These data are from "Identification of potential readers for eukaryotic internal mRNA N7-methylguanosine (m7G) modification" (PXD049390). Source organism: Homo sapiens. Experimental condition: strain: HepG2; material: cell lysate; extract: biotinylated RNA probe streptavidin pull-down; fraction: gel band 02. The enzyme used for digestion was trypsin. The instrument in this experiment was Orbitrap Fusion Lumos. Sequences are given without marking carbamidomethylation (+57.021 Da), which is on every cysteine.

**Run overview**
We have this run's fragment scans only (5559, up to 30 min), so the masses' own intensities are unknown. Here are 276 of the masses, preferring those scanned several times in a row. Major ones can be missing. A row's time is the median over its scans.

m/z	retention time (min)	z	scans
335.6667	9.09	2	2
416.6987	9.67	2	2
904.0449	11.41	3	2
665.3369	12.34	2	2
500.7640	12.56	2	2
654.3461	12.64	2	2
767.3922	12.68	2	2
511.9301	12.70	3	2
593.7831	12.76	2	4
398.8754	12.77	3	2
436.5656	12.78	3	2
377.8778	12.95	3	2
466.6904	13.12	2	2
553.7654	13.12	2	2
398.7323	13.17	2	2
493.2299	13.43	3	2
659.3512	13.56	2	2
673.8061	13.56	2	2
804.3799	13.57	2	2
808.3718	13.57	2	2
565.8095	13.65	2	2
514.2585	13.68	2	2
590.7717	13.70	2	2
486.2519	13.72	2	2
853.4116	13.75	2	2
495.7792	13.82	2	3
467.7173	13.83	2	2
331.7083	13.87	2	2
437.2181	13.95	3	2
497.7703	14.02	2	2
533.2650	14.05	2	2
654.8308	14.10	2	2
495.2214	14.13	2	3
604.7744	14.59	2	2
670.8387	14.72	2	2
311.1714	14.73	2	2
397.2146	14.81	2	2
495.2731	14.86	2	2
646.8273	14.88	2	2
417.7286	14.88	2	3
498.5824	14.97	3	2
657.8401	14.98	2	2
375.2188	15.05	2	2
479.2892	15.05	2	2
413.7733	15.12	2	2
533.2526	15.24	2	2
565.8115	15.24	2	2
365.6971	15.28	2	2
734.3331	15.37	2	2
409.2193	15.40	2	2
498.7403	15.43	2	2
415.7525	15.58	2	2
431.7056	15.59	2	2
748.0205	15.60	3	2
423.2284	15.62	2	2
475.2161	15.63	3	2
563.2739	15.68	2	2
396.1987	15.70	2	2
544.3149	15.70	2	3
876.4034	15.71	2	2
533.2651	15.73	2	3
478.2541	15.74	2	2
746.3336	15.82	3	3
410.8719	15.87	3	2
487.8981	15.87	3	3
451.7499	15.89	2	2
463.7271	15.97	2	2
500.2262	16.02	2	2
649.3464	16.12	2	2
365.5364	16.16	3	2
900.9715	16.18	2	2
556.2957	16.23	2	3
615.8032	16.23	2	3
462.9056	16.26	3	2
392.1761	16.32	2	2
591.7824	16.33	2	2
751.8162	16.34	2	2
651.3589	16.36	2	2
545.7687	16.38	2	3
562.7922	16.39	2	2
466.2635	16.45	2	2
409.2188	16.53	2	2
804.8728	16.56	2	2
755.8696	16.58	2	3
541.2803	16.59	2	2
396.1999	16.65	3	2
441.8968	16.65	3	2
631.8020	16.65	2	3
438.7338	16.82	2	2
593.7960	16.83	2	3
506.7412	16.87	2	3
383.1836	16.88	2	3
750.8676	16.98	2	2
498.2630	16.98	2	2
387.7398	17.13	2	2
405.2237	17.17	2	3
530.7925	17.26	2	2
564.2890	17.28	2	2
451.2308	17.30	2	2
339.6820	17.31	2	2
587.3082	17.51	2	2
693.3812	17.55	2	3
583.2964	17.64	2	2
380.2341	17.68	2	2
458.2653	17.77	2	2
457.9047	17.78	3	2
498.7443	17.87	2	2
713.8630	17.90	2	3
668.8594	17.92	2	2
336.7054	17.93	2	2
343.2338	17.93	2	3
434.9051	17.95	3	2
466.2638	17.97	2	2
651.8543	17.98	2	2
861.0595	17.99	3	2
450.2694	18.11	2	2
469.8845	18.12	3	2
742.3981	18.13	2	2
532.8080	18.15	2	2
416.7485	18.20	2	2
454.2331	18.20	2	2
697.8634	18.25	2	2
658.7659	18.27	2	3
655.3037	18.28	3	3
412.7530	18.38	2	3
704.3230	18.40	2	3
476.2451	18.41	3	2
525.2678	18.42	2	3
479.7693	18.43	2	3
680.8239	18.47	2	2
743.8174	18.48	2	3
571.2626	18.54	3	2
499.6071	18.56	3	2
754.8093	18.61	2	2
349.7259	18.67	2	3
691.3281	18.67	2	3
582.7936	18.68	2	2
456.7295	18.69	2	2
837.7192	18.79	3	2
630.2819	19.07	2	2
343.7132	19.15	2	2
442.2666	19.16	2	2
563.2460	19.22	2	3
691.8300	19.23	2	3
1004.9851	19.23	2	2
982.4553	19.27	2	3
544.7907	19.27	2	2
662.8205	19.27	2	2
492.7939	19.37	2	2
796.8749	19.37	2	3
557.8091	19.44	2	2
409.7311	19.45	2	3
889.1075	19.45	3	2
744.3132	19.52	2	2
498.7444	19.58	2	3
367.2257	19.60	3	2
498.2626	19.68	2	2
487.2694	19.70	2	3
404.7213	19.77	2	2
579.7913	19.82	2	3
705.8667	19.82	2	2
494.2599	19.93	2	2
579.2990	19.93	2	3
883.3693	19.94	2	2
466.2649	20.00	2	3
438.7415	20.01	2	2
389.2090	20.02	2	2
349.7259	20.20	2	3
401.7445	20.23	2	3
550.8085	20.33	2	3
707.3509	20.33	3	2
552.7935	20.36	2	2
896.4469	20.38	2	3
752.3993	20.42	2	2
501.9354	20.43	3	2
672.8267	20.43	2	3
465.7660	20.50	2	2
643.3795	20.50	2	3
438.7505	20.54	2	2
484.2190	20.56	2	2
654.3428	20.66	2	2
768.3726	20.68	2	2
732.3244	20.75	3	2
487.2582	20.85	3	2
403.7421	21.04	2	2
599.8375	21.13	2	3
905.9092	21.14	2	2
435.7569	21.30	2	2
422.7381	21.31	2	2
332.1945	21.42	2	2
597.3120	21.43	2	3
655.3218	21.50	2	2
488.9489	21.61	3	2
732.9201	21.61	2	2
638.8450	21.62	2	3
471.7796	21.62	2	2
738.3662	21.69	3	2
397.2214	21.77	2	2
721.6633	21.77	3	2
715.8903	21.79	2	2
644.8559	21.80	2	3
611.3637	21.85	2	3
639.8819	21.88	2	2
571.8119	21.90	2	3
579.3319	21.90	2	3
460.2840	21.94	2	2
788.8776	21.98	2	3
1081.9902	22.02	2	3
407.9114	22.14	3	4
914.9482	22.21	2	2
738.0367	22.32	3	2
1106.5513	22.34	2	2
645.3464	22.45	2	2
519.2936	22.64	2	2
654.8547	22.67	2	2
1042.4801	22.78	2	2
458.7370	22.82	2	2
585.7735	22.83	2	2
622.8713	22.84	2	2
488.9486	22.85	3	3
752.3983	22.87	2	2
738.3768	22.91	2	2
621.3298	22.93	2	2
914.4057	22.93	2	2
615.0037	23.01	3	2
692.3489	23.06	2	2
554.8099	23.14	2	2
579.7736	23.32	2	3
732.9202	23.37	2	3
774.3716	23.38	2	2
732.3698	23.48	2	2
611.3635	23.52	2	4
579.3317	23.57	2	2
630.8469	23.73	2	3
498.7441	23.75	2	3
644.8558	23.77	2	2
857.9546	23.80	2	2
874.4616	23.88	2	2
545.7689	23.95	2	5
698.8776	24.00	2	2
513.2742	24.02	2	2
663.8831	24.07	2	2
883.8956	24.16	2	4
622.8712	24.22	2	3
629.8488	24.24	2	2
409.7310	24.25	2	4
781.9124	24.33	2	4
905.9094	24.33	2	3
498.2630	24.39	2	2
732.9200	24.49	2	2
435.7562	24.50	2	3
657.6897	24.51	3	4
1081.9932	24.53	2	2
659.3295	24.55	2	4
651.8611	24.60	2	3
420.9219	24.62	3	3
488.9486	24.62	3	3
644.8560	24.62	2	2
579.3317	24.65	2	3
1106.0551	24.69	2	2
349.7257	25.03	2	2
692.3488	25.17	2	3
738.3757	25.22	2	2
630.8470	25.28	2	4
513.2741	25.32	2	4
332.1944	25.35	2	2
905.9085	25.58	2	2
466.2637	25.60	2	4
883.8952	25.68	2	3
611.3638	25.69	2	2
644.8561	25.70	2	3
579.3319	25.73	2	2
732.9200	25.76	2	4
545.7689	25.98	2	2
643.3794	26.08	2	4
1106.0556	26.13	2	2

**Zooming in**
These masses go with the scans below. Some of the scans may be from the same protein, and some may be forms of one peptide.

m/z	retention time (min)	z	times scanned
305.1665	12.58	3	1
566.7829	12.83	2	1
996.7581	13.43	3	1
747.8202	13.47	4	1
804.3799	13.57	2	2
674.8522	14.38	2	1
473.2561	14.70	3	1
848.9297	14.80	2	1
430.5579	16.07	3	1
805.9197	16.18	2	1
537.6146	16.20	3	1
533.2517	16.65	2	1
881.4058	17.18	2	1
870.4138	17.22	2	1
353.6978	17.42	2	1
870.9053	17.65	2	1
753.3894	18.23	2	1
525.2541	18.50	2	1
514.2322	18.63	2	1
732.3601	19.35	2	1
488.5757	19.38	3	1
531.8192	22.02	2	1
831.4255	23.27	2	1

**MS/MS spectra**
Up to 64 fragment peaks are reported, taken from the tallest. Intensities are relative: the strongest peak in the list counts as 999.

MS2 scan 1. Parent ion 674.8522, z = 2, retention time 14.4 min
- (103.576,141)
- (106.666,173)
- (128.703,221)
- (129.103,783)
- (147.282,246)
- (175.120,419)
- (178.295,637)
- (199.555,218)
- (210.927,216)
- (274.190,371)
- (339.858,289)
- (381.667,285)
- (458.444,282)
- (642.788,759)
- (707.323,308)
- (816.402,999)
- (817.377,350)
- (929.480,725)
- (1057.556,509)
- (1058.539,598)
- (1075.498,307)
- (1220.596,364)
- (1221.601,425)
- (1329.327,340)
Potential peptides:
1. KYQINQNGEVR, high, 99%
Ion assignments:
  816.40 y7
  929.48 y8
  1057.56 y9
  1221.60 y10 iso1
  175.12 y1
  274.19 y2
  1220.60 y10
  1075.50 b9

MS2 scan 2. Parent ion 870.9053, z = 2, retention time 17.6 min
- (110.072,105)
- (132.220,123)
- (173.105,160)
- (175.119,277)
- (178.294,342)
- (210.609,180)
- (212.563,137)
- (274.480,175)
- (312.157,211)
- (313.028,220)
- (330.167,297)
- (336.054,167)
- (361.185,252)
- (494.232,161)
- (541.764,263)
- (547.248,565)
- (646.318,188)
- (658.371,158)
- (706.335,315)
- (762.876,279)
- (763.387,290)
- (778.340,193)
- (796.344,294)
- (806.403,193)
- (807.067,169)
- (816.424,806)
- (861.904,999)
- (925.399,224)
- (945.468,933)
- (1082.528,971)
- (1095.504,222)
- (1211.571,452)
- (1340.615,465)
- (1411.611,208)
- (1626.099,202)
Potential peptides:
1. ESLAEEHEGLVGEGQ[Deamidated]R, fairly high, 95%
Ion assignments:
  861.90 parent-H2O^2+
  1082.53 y10
  945.47 y9
  816.42 y8
  547.25 y5
  1340.62 y12
  1211.57 y11
  706.34 y13^2+
  330.17 b3
  796.34 b7
  762.88 y14^2+
  175.12 y1
  541.76 y10^2+
  361.19 y3
  925.40 b8
  1095.50 b10
  312.16 b3-H2O
  778.34 b7-H2O
  646.32 y6
  110.07 imm(H)

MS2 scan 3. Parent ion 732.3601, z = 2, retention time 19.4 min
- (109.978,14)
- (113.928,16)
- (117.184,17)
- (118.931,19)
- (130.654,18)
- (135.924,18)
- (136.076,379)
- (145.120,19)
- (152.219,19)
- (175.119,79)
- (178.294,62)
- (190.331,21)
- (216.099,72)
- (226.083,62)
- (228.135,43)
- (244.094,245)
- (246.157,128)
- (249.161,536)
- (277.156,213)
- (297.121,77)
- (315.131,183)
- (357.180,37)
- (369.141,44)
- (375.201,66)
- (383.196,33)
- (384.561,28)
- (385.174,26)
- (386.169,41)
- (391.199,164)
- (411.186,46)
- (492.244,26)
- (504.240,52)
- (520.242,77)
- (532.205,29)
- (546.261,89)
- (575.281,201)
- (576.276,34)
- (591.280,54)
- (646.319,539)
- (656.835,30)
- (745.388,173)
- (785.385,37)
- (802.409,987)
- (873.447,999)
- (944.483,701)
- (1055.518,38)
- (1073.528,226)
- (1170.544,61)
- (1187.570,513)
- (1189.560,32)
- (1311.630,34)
Potential peptides:
1. YLNEAAGVAAEEAR, high, 99%
Ion assignments:
  873.45 y9
  802.41 y8
  944.48 y10
  646.32 y6
  249.16 a2
  1187.57 y12
  136.08 imm(Y)
  244.09 internal NE
  1073.53 y11
  277.16 b2
  575.28 y5
  315.13 internal NEA
  745.39 y7
  391.20 b3
  246.16 y2
  175.12 y1
  297.12 internal NEA-H2O
  520.24 b4
  216.10 internal NE-CO
  375.20 y3
  226.08 internal NE-H2O
  1170.54 y12-NH3
  591.28 b5
  504.24 y4
  228.14 internal LN
  386.17 internal NEAA
  1055.52 y11-H2O
  785.39 y8-NH3
  357.18 internal LNE

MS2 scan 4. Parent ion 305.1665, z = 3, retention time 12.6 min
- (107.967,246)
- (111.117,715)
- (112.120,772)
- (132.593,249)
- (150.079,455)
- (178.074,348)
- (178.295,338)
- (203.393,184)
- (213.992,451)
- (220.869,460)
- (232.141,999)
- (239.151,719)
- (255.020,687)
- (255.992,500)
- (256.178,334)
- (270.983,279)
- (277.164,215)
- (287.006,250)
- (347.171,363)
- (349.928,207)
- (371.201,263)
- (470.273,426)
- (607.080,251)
Potential peptides:
1. VRVDPDGR, high, 98%
Ion assignments:
  232.14 y2
  239.15 b2-NH3
  470.27 b4
  347.17 y3
  256.18 b2
  371.20 internal RVD

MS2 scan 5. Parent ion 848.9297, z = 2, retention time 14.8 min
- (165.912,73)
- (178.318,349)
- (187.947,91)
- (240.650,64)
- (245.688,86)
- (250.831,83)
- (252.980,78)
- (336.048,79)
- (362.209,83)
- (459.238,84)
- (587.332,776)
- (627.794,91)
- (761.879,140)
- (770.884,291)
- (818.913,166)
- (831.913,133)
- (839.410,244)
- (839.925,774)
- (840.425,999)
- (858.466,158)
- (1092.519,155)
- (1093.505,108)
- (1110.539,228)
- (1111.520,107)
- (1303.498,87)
Potential peptides:
1. RSSQPPADRDPAPFR, fairly high, 90%
Ion assignments:
  840.43 parent-NH3^2+
  587.33 y5
  839.93 parent-H2O^2+
  770.88 y14^2+
  839.41 b8
  1110.54 b10
  858.47 y7
  1092.52 b10-H2O
  761.88 b14^2+
  1093.51 b10-NH3
  459.24 b4

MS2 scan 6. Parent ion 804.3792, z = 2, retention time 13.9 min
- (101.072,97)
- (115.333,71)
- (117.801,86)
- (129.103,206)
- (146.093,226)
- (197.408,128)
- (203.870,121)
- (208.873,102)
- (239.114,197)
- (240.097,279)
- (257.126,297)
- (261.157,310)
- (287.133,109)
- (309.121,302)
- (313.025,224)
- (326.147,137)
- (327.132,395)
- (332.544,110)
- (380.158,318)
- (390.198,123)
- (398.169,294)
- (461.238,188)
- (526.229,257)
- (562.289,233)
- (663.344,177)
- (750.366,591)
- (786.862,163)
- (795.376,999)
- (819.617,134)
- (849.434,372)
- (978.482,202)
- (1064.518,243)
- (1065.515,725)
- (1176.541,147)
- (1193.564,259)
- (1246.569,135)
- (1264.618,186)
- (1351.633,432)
Potential peptides:
1. QQSAQSQ[Deamidated]VSTTAENK, high, 99%
Ion assignments:
  795.38 parent-H2O^2+
  1065.52 y10
  750.37 y7
  1351.63 y13
  327.13 b3-NH3
  849.43 y8
  261.16 y2
  257.13 b2
  398.17 b4-NH3
  240.10 b2-NH3
  1193.56 y11
  526.23 b5-NH3
  562.29 y5
  129.10 y1-H2O
  978.48 y9
  239.11 b2-H2O
  461.24 y4
  1264.62 y12
  1176.54 y11-NH3
  326.15 b3-H2O
  390.20 y3
  101.07 a1

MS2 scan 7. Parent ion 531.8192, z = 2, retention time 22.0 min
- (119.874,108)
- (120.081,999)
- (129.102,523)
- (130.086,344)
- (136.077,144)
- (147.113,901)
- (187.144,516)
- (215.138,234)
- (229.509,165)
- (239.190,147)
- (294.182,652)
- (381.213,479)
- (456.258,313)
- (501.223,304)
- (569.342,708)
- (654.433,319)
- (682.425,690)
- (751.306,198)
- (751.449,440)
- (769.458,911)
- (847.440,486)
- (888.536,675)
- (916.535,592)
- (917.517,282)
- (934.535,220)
Potential peptides:
1. RDALLLSFK, fairly high, 90%
Ion assignments:
  120.08 imm(F)
  769.46 b7
  147.11 y1
  569.34 b5
  682.43 b6
  888.54 a8
  294.18 y2
  916.54 b8
  129.10 y1-H2O
  381.21 y3
  751.45 b7-H2O
  130.09 y1-NH3
  654.43 a6
  456.26 b4

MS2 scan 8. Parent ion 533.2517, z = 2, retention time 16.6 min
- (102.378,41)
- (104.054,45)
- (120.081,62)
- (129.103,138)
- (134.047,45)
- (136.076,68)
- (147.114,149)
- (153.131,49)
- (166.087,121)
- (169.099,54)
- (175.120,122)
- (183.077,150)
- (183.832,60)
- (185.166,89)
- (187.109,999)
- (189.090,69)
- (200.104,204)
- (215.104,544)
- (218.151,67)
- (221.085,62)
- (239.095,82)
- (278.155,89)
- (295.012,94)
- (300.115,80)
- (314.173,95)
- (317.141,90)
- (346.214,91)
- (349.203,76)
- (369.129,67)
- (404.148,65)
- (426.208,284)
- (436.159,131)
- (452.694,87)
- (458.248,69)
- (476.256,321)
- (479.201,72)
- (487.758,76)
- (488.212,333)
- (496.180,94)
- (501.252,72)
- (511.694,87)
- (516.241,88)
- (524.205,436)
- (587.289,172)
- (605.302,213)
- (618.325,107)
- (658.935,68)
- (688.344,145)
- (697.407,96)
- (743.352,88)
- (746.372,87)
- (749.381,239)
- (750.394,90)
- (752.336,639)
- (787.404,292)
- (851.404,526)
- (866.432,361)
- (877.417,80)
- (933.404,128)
Potential peptides:
1. DVVM[Oxidation]EPTMK, high, 99%
Ion assignments:
  187.11 a2
  752.34 y6
  215.10 b2
  851.40 y7
  476.26 y4
  787.40 y7-CH4SO
  426.21 y7^2+
  605.30 y5
  587.29 y5-H2O
  147.11 y1
  129.10 y1-H2O
  314.17 b3
  278.16 y2
  501.25 parent-CH4SO^2+
  458.25 y4-H2O
  104.05 imm(M)

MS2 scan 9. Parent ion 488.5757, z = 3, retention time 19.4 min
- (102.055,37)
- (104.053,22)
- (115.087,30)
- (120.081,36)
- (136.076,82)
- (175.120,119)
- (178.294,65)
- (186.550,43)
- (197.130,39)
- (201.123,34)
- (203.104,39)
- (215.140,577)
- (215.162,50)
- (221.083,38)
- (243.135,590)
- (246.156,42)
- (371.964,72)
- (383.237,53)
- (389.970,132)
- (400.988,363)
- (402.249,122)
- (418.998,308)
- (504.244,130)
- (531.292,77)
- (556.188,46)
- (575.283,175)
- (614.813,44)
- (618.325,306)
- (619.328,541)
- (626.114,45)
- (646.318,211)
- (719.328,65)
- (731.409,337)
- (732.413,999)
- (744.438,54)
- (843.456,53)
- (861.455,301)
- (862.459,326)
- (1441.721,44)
The same neutral mass as scan 3, in a different charge state and at about the same time. The peaks in common include scan 3's y1, y2, y4, y5 and y6.
Potential peptides:
1. YLNEAAGVAAEEAR, fairly high, 90%
Ion assignments:
  646.32 y6
  575.28 y5
  504.24 y4
  175.12 y1
  136.08 imm(Y)
  719.33 b7
  246.16 y2
  102.06 imm(E)
Probable co-eluting peptide: IEISELNR (2+), giving b2 243.14, y3 402.25, y4 531.29, y5 618.33, y6 731.41

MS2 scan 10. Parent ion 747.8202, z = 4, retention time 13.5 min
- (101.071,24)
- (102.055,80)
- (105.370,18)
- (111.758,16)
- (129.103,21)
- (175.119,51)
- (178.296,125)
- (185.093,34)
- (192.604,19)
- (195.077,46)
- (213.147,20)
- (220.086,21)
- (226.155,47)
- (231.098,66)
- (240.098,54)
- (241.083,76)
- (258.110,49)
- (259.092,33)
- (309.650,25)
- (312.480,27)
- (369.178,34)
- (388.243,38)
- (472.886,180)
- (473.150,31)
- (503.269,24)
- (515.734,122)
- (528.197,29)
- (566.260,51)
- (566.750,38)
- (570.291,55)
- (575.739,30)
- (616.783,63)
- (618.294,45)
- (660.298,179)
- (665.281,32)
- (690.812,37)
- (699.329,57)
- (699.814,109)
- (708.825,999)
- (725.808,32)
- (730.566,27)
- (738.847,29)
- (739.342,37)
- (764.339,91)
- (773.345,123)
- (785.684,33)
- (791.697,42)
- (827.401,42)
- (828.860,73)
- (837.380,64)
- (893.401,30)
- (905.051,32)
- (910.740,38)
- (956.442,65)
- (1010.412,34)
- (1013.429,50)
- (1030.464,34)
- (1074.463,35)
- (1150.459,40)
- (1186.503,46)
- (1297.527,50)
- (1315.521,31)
Potential peptides:
1. EEEDNPKGEGTEQEPSTTPEADDDGRR, high, 99%
Ion assignments:
  708.83 y13^2+
  472.89 y13^3+
  660.30 y12^2+
  773.35 y14^2+
  515.73 y9^2+
  699.81 y13-H2O^2+
  764.34 y14-H2O^2+
  102.06 a1
  241.08 b2-H2O
  828.86 y15-NH3^2+
  231.10 a2
  837.38 y15^2+
  616.78 y11^2+
  570.29 internal PKGEGT
  240.10 internal EQ-H2O
  175.12 y1
  566.26 y10^2+
  1297.53 b12-H2O
  1013.43 y9-NH3
  258.11 internal EQ
  226.16 internal PK
  1186.50 b11
  618.29 y5
  910.74 y25^3+
  388.24 y3
  1010.41 b9-H2O
  1030.46 y9
  185.09 internal PS
  259.09 b2
  1315.52 b12
  528.20 internal PEADD
  309.65 y5^2+
  503.27 y4
  101.07 imm(Q)

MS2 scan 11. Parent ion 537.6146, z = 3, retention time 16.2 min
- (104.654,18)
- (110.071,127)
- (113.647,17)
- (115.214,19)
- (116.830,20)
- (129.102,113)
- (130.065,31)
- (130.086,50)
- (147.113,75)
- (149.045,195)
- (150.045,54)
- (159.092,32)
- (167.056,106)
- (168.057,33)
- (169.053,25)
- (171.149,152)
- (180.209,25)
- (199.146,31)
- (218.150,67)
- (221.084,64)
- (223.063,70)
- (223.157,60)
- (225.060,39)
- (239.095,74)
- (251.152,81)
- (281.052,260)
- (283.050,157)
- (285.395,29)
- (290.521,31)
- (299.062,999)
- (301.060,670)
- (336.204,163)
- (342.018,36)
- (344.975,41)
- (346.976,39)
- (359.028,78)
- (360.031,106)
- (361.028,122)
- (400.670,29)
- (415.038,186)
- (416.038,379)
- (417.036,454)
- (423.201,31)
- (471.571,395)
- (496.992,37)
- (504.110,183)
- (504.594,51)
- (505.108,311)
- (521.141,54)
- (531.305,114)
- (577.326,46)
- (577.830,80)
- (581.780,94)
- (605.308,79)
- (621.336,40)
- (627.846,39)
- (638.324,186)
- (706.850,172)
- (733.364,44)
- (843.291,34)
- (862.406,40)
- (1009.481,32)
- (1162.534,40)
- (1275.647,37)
Potential peptides:
1. VVHLGDKEQSNWAK, high, 99%
Ion assignments:
  471.57 y12^3+
  638.32 y11^2+
  706.85 y12^2+
  336.20 b3
  171.15 a2
  110.07 imm(H)
  129.10 y1-H2O
  581.78 y10^2+
  605.31 y5
  147.11 y1
  218.15 y2
  504.59 y13^3+
  130.09 y1-NH3
  733.36 y6
  621.34 b6
  862.41 y7
  1275.65 y11
  159.09 imm(W)
  199.15 b2

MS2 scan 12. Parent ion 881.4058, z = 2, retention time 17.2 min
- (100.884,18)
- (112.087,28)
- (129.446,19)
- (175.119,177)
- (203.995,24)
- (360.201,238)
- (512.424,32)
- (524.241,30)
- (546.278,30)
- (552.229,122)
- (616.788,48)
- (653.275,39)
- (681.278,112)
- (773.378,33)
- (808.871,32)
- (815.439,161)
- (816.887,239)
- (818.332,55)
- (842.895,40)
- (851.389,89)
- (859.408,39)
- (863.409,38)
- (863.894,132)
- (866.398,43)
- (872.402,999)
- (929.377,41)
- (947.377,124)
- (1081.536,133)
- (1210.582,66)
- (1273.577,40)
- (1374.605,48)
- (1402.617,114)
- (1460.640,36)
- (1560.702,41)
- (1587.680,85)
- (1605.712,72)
Potential peptides: no confident match

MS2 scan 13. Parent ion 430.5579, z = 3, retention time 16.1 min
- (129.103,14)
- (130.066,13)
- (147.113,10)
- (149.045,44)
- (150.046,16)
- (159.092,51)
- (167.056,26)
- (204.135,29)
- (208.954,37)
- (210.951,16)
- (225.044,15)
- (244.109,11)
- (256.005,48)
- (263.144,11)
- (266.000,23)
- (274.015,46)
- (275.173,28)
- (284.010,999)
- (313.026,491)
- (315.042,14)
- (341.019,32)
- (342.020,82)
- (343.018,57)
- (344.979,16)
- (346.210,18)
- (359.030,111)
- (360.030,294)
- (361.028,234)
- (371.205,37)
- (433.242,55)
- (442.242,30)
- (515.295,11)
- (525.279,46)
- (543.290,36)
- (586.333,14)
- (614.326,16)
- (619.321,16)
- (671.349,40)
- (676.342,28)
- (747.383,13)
Potential peptides:
1. RVDATAGWSAAGK, fairly high, 90%
Ion assignments:
  433.24 y5
  159.09 imm(W)
  525.28 b5-H2O
  671.35 b7
  371.21 b3
  543.29 b5
  442.24 b4
  204.14 y2
  676.34 y7
  275.17 y3
  346.21 y4
  619.32 y6
  614.33 b6
  586.33 a6
  129.10 y1-H2O
  747.38 y8
  515.30 a5
  263.14 b5-H2O^2+
  147.11 y1

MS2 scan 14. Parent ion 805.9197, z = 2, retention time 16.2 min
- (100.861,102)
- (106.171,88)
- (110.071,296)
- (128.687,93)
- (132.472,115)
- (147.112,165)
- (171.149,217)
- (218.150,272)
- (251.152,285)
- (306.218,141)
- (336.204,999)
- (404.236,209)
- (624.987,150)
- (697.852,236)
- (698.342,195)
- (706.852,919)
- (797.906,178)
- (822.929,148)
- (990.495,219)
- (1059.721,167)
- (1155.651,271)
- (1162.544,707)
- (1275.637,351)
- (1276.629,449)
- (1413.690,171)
The same neutral mass as scan 11, at another charge and at about the same time. Recurring here: scan 11's b3, y1, y2, y11 and y12^2+.
Potential peptides:
1. VVHLGDKEQSNWAK, high, 99%
Ion assignments:
  336.20 b3
  706.85 y12^2+
  1162.54 y10
  1275.64 y11
  110.07 imm(H)
  251.15 internal HL
  218.15 y2
  697.85 y12-H2O^2+
  990.50 y8
  171.15 a2
  404.24 y3
  698.34 y12-NH3^2+
  147.11 y1

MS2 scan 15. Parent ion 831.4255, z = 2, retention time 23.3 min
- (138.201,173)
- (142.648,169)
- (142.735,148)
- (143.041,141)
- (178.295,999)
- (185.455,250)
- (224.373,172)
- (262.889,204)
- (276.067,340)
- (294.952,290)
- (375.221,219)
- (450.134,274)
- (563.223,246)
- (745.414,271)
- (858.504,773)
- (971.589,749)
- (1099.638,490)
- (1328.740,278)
Potential peptides:
1. SSCDLQILDAAIVEK, fairly high, 90%
Ion assignments:
  858.50 y8
  971.59 y9
  1099.64 y10
  276.07 internal CD
  450.13 b4
  745.41 y7
  563.22 b5
  375.22 y3

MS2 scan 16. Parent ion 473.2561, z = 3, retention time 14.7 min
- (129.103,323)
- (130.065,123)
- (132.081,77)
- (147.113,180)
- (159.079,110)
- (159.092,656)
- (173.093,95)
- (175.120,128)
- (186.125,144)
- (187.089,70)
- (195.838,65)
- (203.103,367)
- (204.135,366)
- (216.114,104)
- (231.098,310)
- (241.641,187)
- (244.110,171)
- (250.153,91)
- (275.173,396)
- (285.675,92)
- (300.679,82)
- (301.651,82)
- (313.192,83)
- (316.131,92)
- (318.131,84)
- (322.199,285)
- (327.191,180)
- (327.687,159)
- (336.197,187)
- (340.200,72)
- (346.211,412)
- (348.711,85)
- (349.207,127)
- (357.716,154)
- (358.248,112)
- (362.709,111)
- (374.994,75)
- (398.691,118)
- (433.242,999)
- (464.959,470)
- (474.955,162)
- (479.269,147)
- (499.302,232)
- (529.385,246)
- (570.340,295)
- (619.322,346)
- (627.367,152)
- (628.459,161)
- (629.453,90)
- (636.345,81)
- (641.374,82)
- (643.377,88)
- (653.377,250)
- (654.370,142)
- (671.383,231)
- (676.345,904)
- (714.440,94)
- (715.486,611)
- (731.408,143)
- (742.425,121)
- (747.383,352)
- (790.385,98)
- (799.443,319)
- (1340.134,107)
Relative to scan 13, the neutral mass is about 128.09 Da heavier. Shared peaks include scan 13's y1, y2, y3, y4, y5, y6, y7 and y8. Shifted by that mass: scan 13's b3 to 499.30 (b4 here), b4 to 570.34 (b5 here), b5 to 671.38 (b6 here), b6 to 742.43 (b7 here), b7 to 799.44 (b8 here).
Potential peptides:
1. KRVDATAGWSAAGK, high, 99%
Ion assignments:
  433.24 y5
  676.35 y7
  159.09 imm(W)
  346.21 y4
  275.17 y3
  204.14 y2
  747.38 y8
  619.32 y6
  129.10 y1-H2O
  799.44 b8
  570.34 b5
  653.38 b6-H2O
  499.30 b4
  671.38 b6
  241.64 b4-NH3^2+
  336.20 b6^2+
  147.11 y1
  327.19 b6-H2O^2+
  244.11 internal GW
  327.69 b6-NH3^2+
  186.13 y2-H2O
  742.43 b7
  362.71 b7-H2O^2+
  159.08 internal SA
  216.11 internal GW-CO
  173.09 internal AT
  285.68 b5^2+
  250.15 b4^2+
  301.65 y6-NH3^2+

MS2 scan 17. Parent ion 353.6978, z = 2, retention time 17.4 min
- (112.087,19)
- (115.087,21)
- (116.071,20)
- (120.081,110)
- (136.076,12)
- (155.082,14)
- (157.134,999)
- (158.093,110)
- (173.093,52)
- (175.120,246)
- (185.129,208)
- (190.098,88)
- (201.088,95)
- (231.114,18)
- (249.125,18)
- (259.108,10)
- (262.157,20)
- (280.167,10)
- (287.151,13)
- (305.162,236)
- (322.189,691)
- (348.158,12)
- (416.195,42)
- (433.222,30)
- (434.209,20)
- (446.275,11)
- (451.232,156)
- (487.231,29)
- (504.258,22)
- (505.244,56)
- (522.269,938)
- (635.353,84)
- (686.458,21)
Potential peptides: none found

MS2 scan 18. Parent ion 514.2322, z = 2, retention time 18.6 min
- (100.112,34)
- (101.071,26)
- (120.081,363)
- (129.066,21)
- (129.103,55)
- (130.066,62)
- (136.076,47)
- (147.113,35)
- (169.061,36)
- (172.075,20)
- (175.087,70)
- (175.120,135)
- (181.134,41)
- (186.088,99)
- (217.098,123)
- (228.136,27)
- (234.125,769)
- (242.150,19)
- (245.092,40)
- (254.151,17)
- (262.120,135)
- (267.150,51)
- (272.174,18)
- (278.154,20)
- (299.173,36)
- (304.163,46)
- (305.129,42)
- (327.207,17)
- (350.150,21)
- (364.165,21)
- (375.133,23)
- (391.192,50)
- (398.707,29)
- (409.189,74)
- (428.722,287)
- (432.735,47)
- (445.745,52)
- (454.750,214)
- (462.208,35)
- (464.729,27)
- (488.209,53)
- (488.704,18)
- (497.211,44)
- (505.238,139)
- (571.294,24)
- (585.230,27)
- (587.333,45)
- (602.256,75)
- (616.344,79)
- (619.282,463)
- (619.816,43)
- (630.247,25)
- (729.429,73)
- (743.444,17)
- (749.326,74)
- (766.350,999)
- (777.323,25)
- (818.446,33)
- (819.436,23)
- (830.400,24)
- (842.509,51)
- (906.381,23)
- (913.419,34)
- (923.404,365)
Potential peptides:
1. NFFNNSER, high, 99%
Ion assignments:
  766.35 y6
  234.13 a2
  619.28 y5
  120.08 imm(F)
  505.24 y4
  262.12 b2
  175.12 y1
  602.26 y5-NH3
  409.19 b3
  749.33 y6-NH3
  488.21 y4-NH3
  391.19 y3
  304.16 y2
  245.09 b2-NH3
  913.42 y7

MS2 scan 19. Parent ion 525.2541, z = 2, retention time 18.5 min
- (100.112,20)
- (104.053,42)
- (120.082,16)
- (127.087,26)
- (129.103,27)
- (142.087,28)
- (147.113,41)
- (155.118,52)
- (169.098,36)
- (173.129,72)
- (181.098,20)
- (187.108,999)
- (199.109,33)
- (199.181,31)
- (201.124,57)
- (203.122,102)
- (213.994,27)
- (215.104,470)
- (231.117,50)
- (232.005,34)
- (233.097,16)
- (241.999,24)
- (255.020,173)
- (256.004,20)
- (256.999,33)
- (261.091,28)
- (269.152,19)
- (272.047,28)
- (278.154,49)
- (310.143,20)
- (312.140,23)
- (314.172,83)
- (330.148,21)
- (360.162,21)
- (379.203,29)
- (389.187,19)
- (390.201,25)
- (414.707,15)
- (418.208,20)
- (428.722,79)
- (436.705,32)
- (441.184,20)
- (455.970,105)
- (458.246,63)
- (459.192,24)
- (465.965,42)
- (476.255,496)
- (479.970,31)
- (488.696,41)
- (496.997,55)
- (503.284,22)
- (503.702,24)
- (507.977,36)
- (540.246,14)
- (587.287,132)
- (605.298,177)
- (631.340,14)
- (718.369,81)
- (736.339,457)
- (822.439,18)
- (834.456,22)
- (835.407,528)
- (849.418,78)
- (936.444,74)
Against scan 8, the neutral mass is about 16.00 Da lighter. The peaks in common include scan 8's b2, b3, y1, y2, y4 and y5. Shifted by that mass, divided by the ion's charge: that scan's y6 to 736.34, y7 to 835.41, y7^2+ to 418.21.
Potential peptides:
1. DVVMEPTMK, high, 99%
Ion assignments:
  187.11 a2
  835.41 y7
  476.26 y4
  215.10 b2
  736.34 y6
  605.30 y5
  587.29 y5-H2O
  203.12 internal VM-CO
  314.17 b3
  458.25 y4-H2O
  231.12 internal VM
  278.15 y2
  104.05 imm(M)
  147.11 y1
  199.11 internal PT
  379.20 y3
  261.09 internal ME
  129.10 y1-H2O
  459.19 internal MEPT
  312.14 internal PTM-H2O
  330.15 internal PTM
  360.16 y6-NH3^2+
  418.21 y7^2+
  181.10 internal PT-H2O
  233.10 internal TM
Probable co-eluting peptide: LSMSQLNEK (2+), giving b2 201.12, y3 390.20, y4 503.28, y5 631.34, y7 849.42, y8 936.44

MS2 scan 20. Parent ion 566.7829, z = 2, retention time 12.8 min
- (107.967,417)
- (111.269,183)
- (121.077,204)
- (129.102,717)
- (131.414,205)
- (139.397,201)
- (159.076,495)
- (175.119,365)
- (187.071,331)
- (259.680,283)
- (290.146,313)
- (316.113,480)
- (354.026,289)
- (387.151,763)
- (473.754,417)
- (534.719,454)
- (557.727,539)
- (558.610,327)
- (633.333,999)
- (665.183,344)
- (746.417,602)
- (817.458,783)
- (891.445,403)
Potential peptides:
1. DAEALTKNDR, high, 99%
Ion assignments:
  633.33 y5
  817.46 y7
  387.15 b4
  746.42 y6
  159.08 a2
  316.11 b3
  473.75 y8^2+
  175.12 y1
  187.07 b2
  290.15 y2

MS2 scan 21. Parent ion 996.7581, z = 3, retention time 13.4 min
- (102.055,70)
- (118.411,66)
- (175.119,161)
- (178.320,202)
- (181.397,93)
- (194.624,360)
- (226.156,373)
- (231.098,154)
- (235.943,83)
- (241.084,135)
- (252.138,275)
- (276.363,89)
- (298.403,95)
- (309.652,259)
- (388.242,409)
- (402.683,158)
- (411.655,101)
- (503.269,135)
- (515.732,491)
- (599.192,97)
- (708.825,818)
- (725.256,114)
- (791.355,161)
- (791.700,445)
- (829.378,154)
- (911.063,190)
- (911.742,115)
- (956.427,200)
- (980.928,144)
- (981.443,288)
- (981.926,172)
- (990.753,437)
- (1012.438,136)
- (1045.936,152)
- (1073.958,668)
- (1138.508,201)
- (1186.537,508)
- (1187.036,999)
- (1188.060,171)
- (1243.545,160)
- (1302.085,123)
Same neutral mass as scan 10, at another charge and at about the same time. The peaks in common include that scan's y1, y3, y4, y5^2+, y9^2+ and y13^2+.
Potential peptides:
1. EEEDNPKGEGTEQEPSTTPEADDDGRR, fairly high, 90%
Ion assignments:
  1187.04 y22^2+ iso1
  708.83 y13^2+
  1073.96 y20^2+
  1186.54 y22^2+
  515.73 y9^2+
  990.75 parent-H2O^3+
  388.24 y3
  226.16 internal PK
  194.62 y3^2+
  252.14 y4^2+
  309.65 y5^2+
  175.12 y1
  1243.55 y23^2+
  402.68 y7^2+
  231.10 a2
  980.93 y18^2+
  1012.44 y9-H2O
  503.27 y4
  241.08 b2-H2O
  599.19 b5-H2O
  102.06 a1

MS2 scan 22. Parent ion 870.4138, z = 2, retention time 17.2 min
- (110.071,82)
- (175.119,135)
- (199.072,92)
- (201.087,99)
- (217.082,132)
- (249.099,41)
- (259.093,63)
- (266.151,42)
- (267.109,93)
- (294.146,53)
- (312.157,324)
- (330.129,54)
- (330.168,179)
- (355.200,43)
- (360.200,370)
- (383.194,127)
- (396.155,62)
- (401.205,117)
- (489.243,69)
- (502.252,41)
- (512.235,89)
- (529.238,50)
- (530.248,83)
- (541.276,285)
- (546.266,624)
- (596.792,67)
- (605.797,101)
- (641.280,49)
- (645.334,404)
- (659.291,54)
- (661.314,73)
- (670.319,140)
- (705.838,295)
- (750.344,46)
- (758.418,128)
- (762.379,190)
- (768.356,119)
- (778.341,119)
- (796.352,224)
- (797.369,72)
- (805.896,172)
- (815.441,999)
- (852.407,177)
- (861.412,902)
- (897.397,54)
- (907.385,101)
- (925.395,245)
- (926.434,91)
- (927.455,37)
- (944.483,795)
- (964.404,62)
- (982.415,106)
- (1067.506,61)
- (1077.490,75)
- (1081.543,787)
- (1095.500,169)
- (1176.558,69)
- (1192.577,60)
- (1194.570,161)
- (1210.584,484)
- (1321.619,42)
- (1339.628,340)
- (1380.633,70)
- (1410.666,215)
Compared with scan 2, the neutral mass is about 0.98 Da lighter. Recurring here: scan 2's b3, b7, b8, b10 and y1. Shifted by that mass: scan 2's y3 to 360.20, y5 to 546.27, y6 to 645.33, y8 to 815.44, y9 to 944.48.
Potential peptides:
1. ESLAEEHEGLVGEGQR, high, 99%
Ion assignments:
  815.44 y8
  861.41 parent-H2O^2+
  944.48 y9
  1081.54 y10
  546.27 y5
  1210.58 y11
  645.33 y6
  360.20 y3
  1339.63 y12
  312.16 b3-H2O
  705.84 y13^2+
  541.28 y10^2+
  925.40 b8
  796.35 b7
  1410.67 y13
  762.38 y14^2+
  330.17 b3
  805.90 y15^2+
  1095.50 b10
  1194.57 b11
  670.32 y12^2+
  175.12 y1
  217.08 b2
  758.42 y7
  383.19 b4-H2O
  768.36 a7
  778.34 b7-H2O
  401.21 b4
  982.42 b9
  605.80 y11^2+
  907.39 b8-H2O
  201.09 internal AE
  267.11 internal EH
  199.07 b2-H2O
  512.24 b5-H2O
  530.25 b5
  110.07 imm(H)
  1077.49 b10-H2O
  661.31 y12-H2O^2+
  1380.63 b13
  1176.56 b11-H2O
  489.24 y4
  596.79 y11-H2O^2+
  259.09 internal EE
  964.40 b9-H2O
  396.16 internal EEH
  1067.51 a10
  1192.58 y11-H2O
  659.29 b6
  897.40 a8
  330.13 internal AEE
  529.24 y5-NH3
  641.28 b6-H2O
  1321.62 y12-H2O
  249.10 internal EH-H2O
  502.25 a5
  927.46 y9-NH3

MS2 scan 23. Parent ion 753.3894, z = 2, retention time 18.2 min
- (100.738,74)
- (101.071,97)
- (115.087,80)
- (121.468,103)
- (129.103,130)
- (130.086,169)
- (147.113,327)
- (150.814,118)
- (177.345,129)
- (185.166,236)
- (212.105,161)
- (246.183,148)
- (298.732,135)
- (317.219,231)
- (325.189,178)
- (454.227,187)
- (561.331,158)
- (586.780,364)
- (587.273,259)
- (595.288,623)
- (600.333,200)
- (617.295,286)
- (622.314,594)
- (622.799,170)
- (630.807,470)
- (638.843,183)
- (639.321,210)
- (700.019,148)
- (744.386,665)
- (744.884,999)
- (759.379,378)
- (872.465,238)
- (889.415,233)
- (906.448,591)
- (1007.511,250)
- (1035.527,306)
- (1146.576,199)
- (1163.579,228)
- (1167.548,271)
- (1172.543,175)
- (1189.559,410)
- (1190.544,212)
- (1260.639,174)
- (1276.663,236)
Potential peptides:
1. QTIQYIHPADAVK, carrying a sodium ion in place of a proton (+21.982 Da) at an undetermined site, fairly high, 90%
Ion assignments:
  744.88 parent-NH3^2+
  744.39 parent-H2O^2+
  595.29 b10^2+
  622.31 y6
  630.81 b11^2+
  1189.56 b10
  759.38 y7
  586.78 b10-NH3^2+
  147.11 y1
  1035.53 y9
  617.30 b5-NH3
  872.47 y8
  1276.66 y11
  317.22 y3
  1163.58 y10
  1146.58 y10-NH3
  454.23 y4
  638.84 y11^2+
  325.19 b3-H2O
  1172.54 b10-NH3
  130.09 y1-NH3
  212.11 b2-H2O
  246.18 y2
  129.10 y1-H2O
  101.07 a1

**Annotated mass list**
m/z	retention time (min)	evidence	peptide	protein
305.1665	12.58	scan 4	VRVDPDGR	CPSF1
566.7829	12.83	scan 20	DAEALTKNDR	CPSF1
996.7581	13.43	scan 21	EEEDNPKGEGTEQEPSTTPEADDDGRR	CPSF1
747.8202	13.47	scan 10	EEEDNPKGEGTEQEPSTTPEADDDGRR	CPSF1
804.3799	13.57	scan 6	QQSAQSQ[Deamidated]VSTTAENK	NAT10
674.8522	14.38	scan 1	KYQINQNGEVR	XRN1
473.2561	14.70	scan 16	KRVDATAGWSAAGK	CPSF1
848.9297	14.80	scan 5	RSSQPPADRDPAPFR	CPSF1
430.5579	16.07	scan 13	RVDATAGWSAAGK	CPSF1
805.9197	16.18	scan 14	VVHLGDKEQSNWAK	XRN1
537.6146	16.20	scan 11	VVHLGDKEQSNWAK	XRN1
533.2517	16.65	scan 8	DVVM[Oxidation]EPTMK	NAT10
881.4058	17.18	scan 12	unlabelled	-
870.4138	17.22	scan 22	ESLAEEHEGLVGEGQR	CPSF1
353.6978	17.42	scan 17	unlabelled	-
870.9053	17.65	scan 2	ESLAEEHEGLVGEGQ[Deamidated]R	CPSF1
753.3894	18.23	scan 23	QTIQYIHPADAVK + a sodium ion in place of a proton (+21.982 Da) (site open)	NAT10
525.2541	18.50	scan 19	DVVMEPTMK	NAT10
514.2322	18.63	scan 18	NFFNNSER	CPSF1
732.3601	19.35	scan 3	YLNEAAGVAAEEAR	XRN1
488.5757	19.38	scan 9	YLNEAAGVAAEEAR	XRN1
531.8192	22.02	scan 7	RDALLLSFK	CPSF1
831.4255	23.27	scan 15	SSCDLQILDAAIVEK	XRN1

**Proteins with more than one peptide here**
- Scans 1, 3, 9, 11, 14 and 15: 4 peptides of 5'-3' exoribonuclease 1 (XRN1, Q8IZH2). These scans cover residues 369-382, 759-772, 805-815 and 1045-1059 of its 1706 residues.
- Scans 2, 4, 5, 7, 10, 13, 16, 18, 20, 21 and 22: 9 peptides of Cleavage and polyadenylation specificity factor subunit 1 (CPSF1, Q10570). These scans cover residues 21-28, 46-55, 91-99, 141-148, 167-182, 422-435, 545-571 and 764-778 of its 1443 residues.
- Scans 6, 8, 19 and 23: 3 peptides of RNA cytidine acetyltransferase (NAT10, Q9H0A0). These scans cover residues 366-378, 433-447 and 923-931 of its 1025 residues.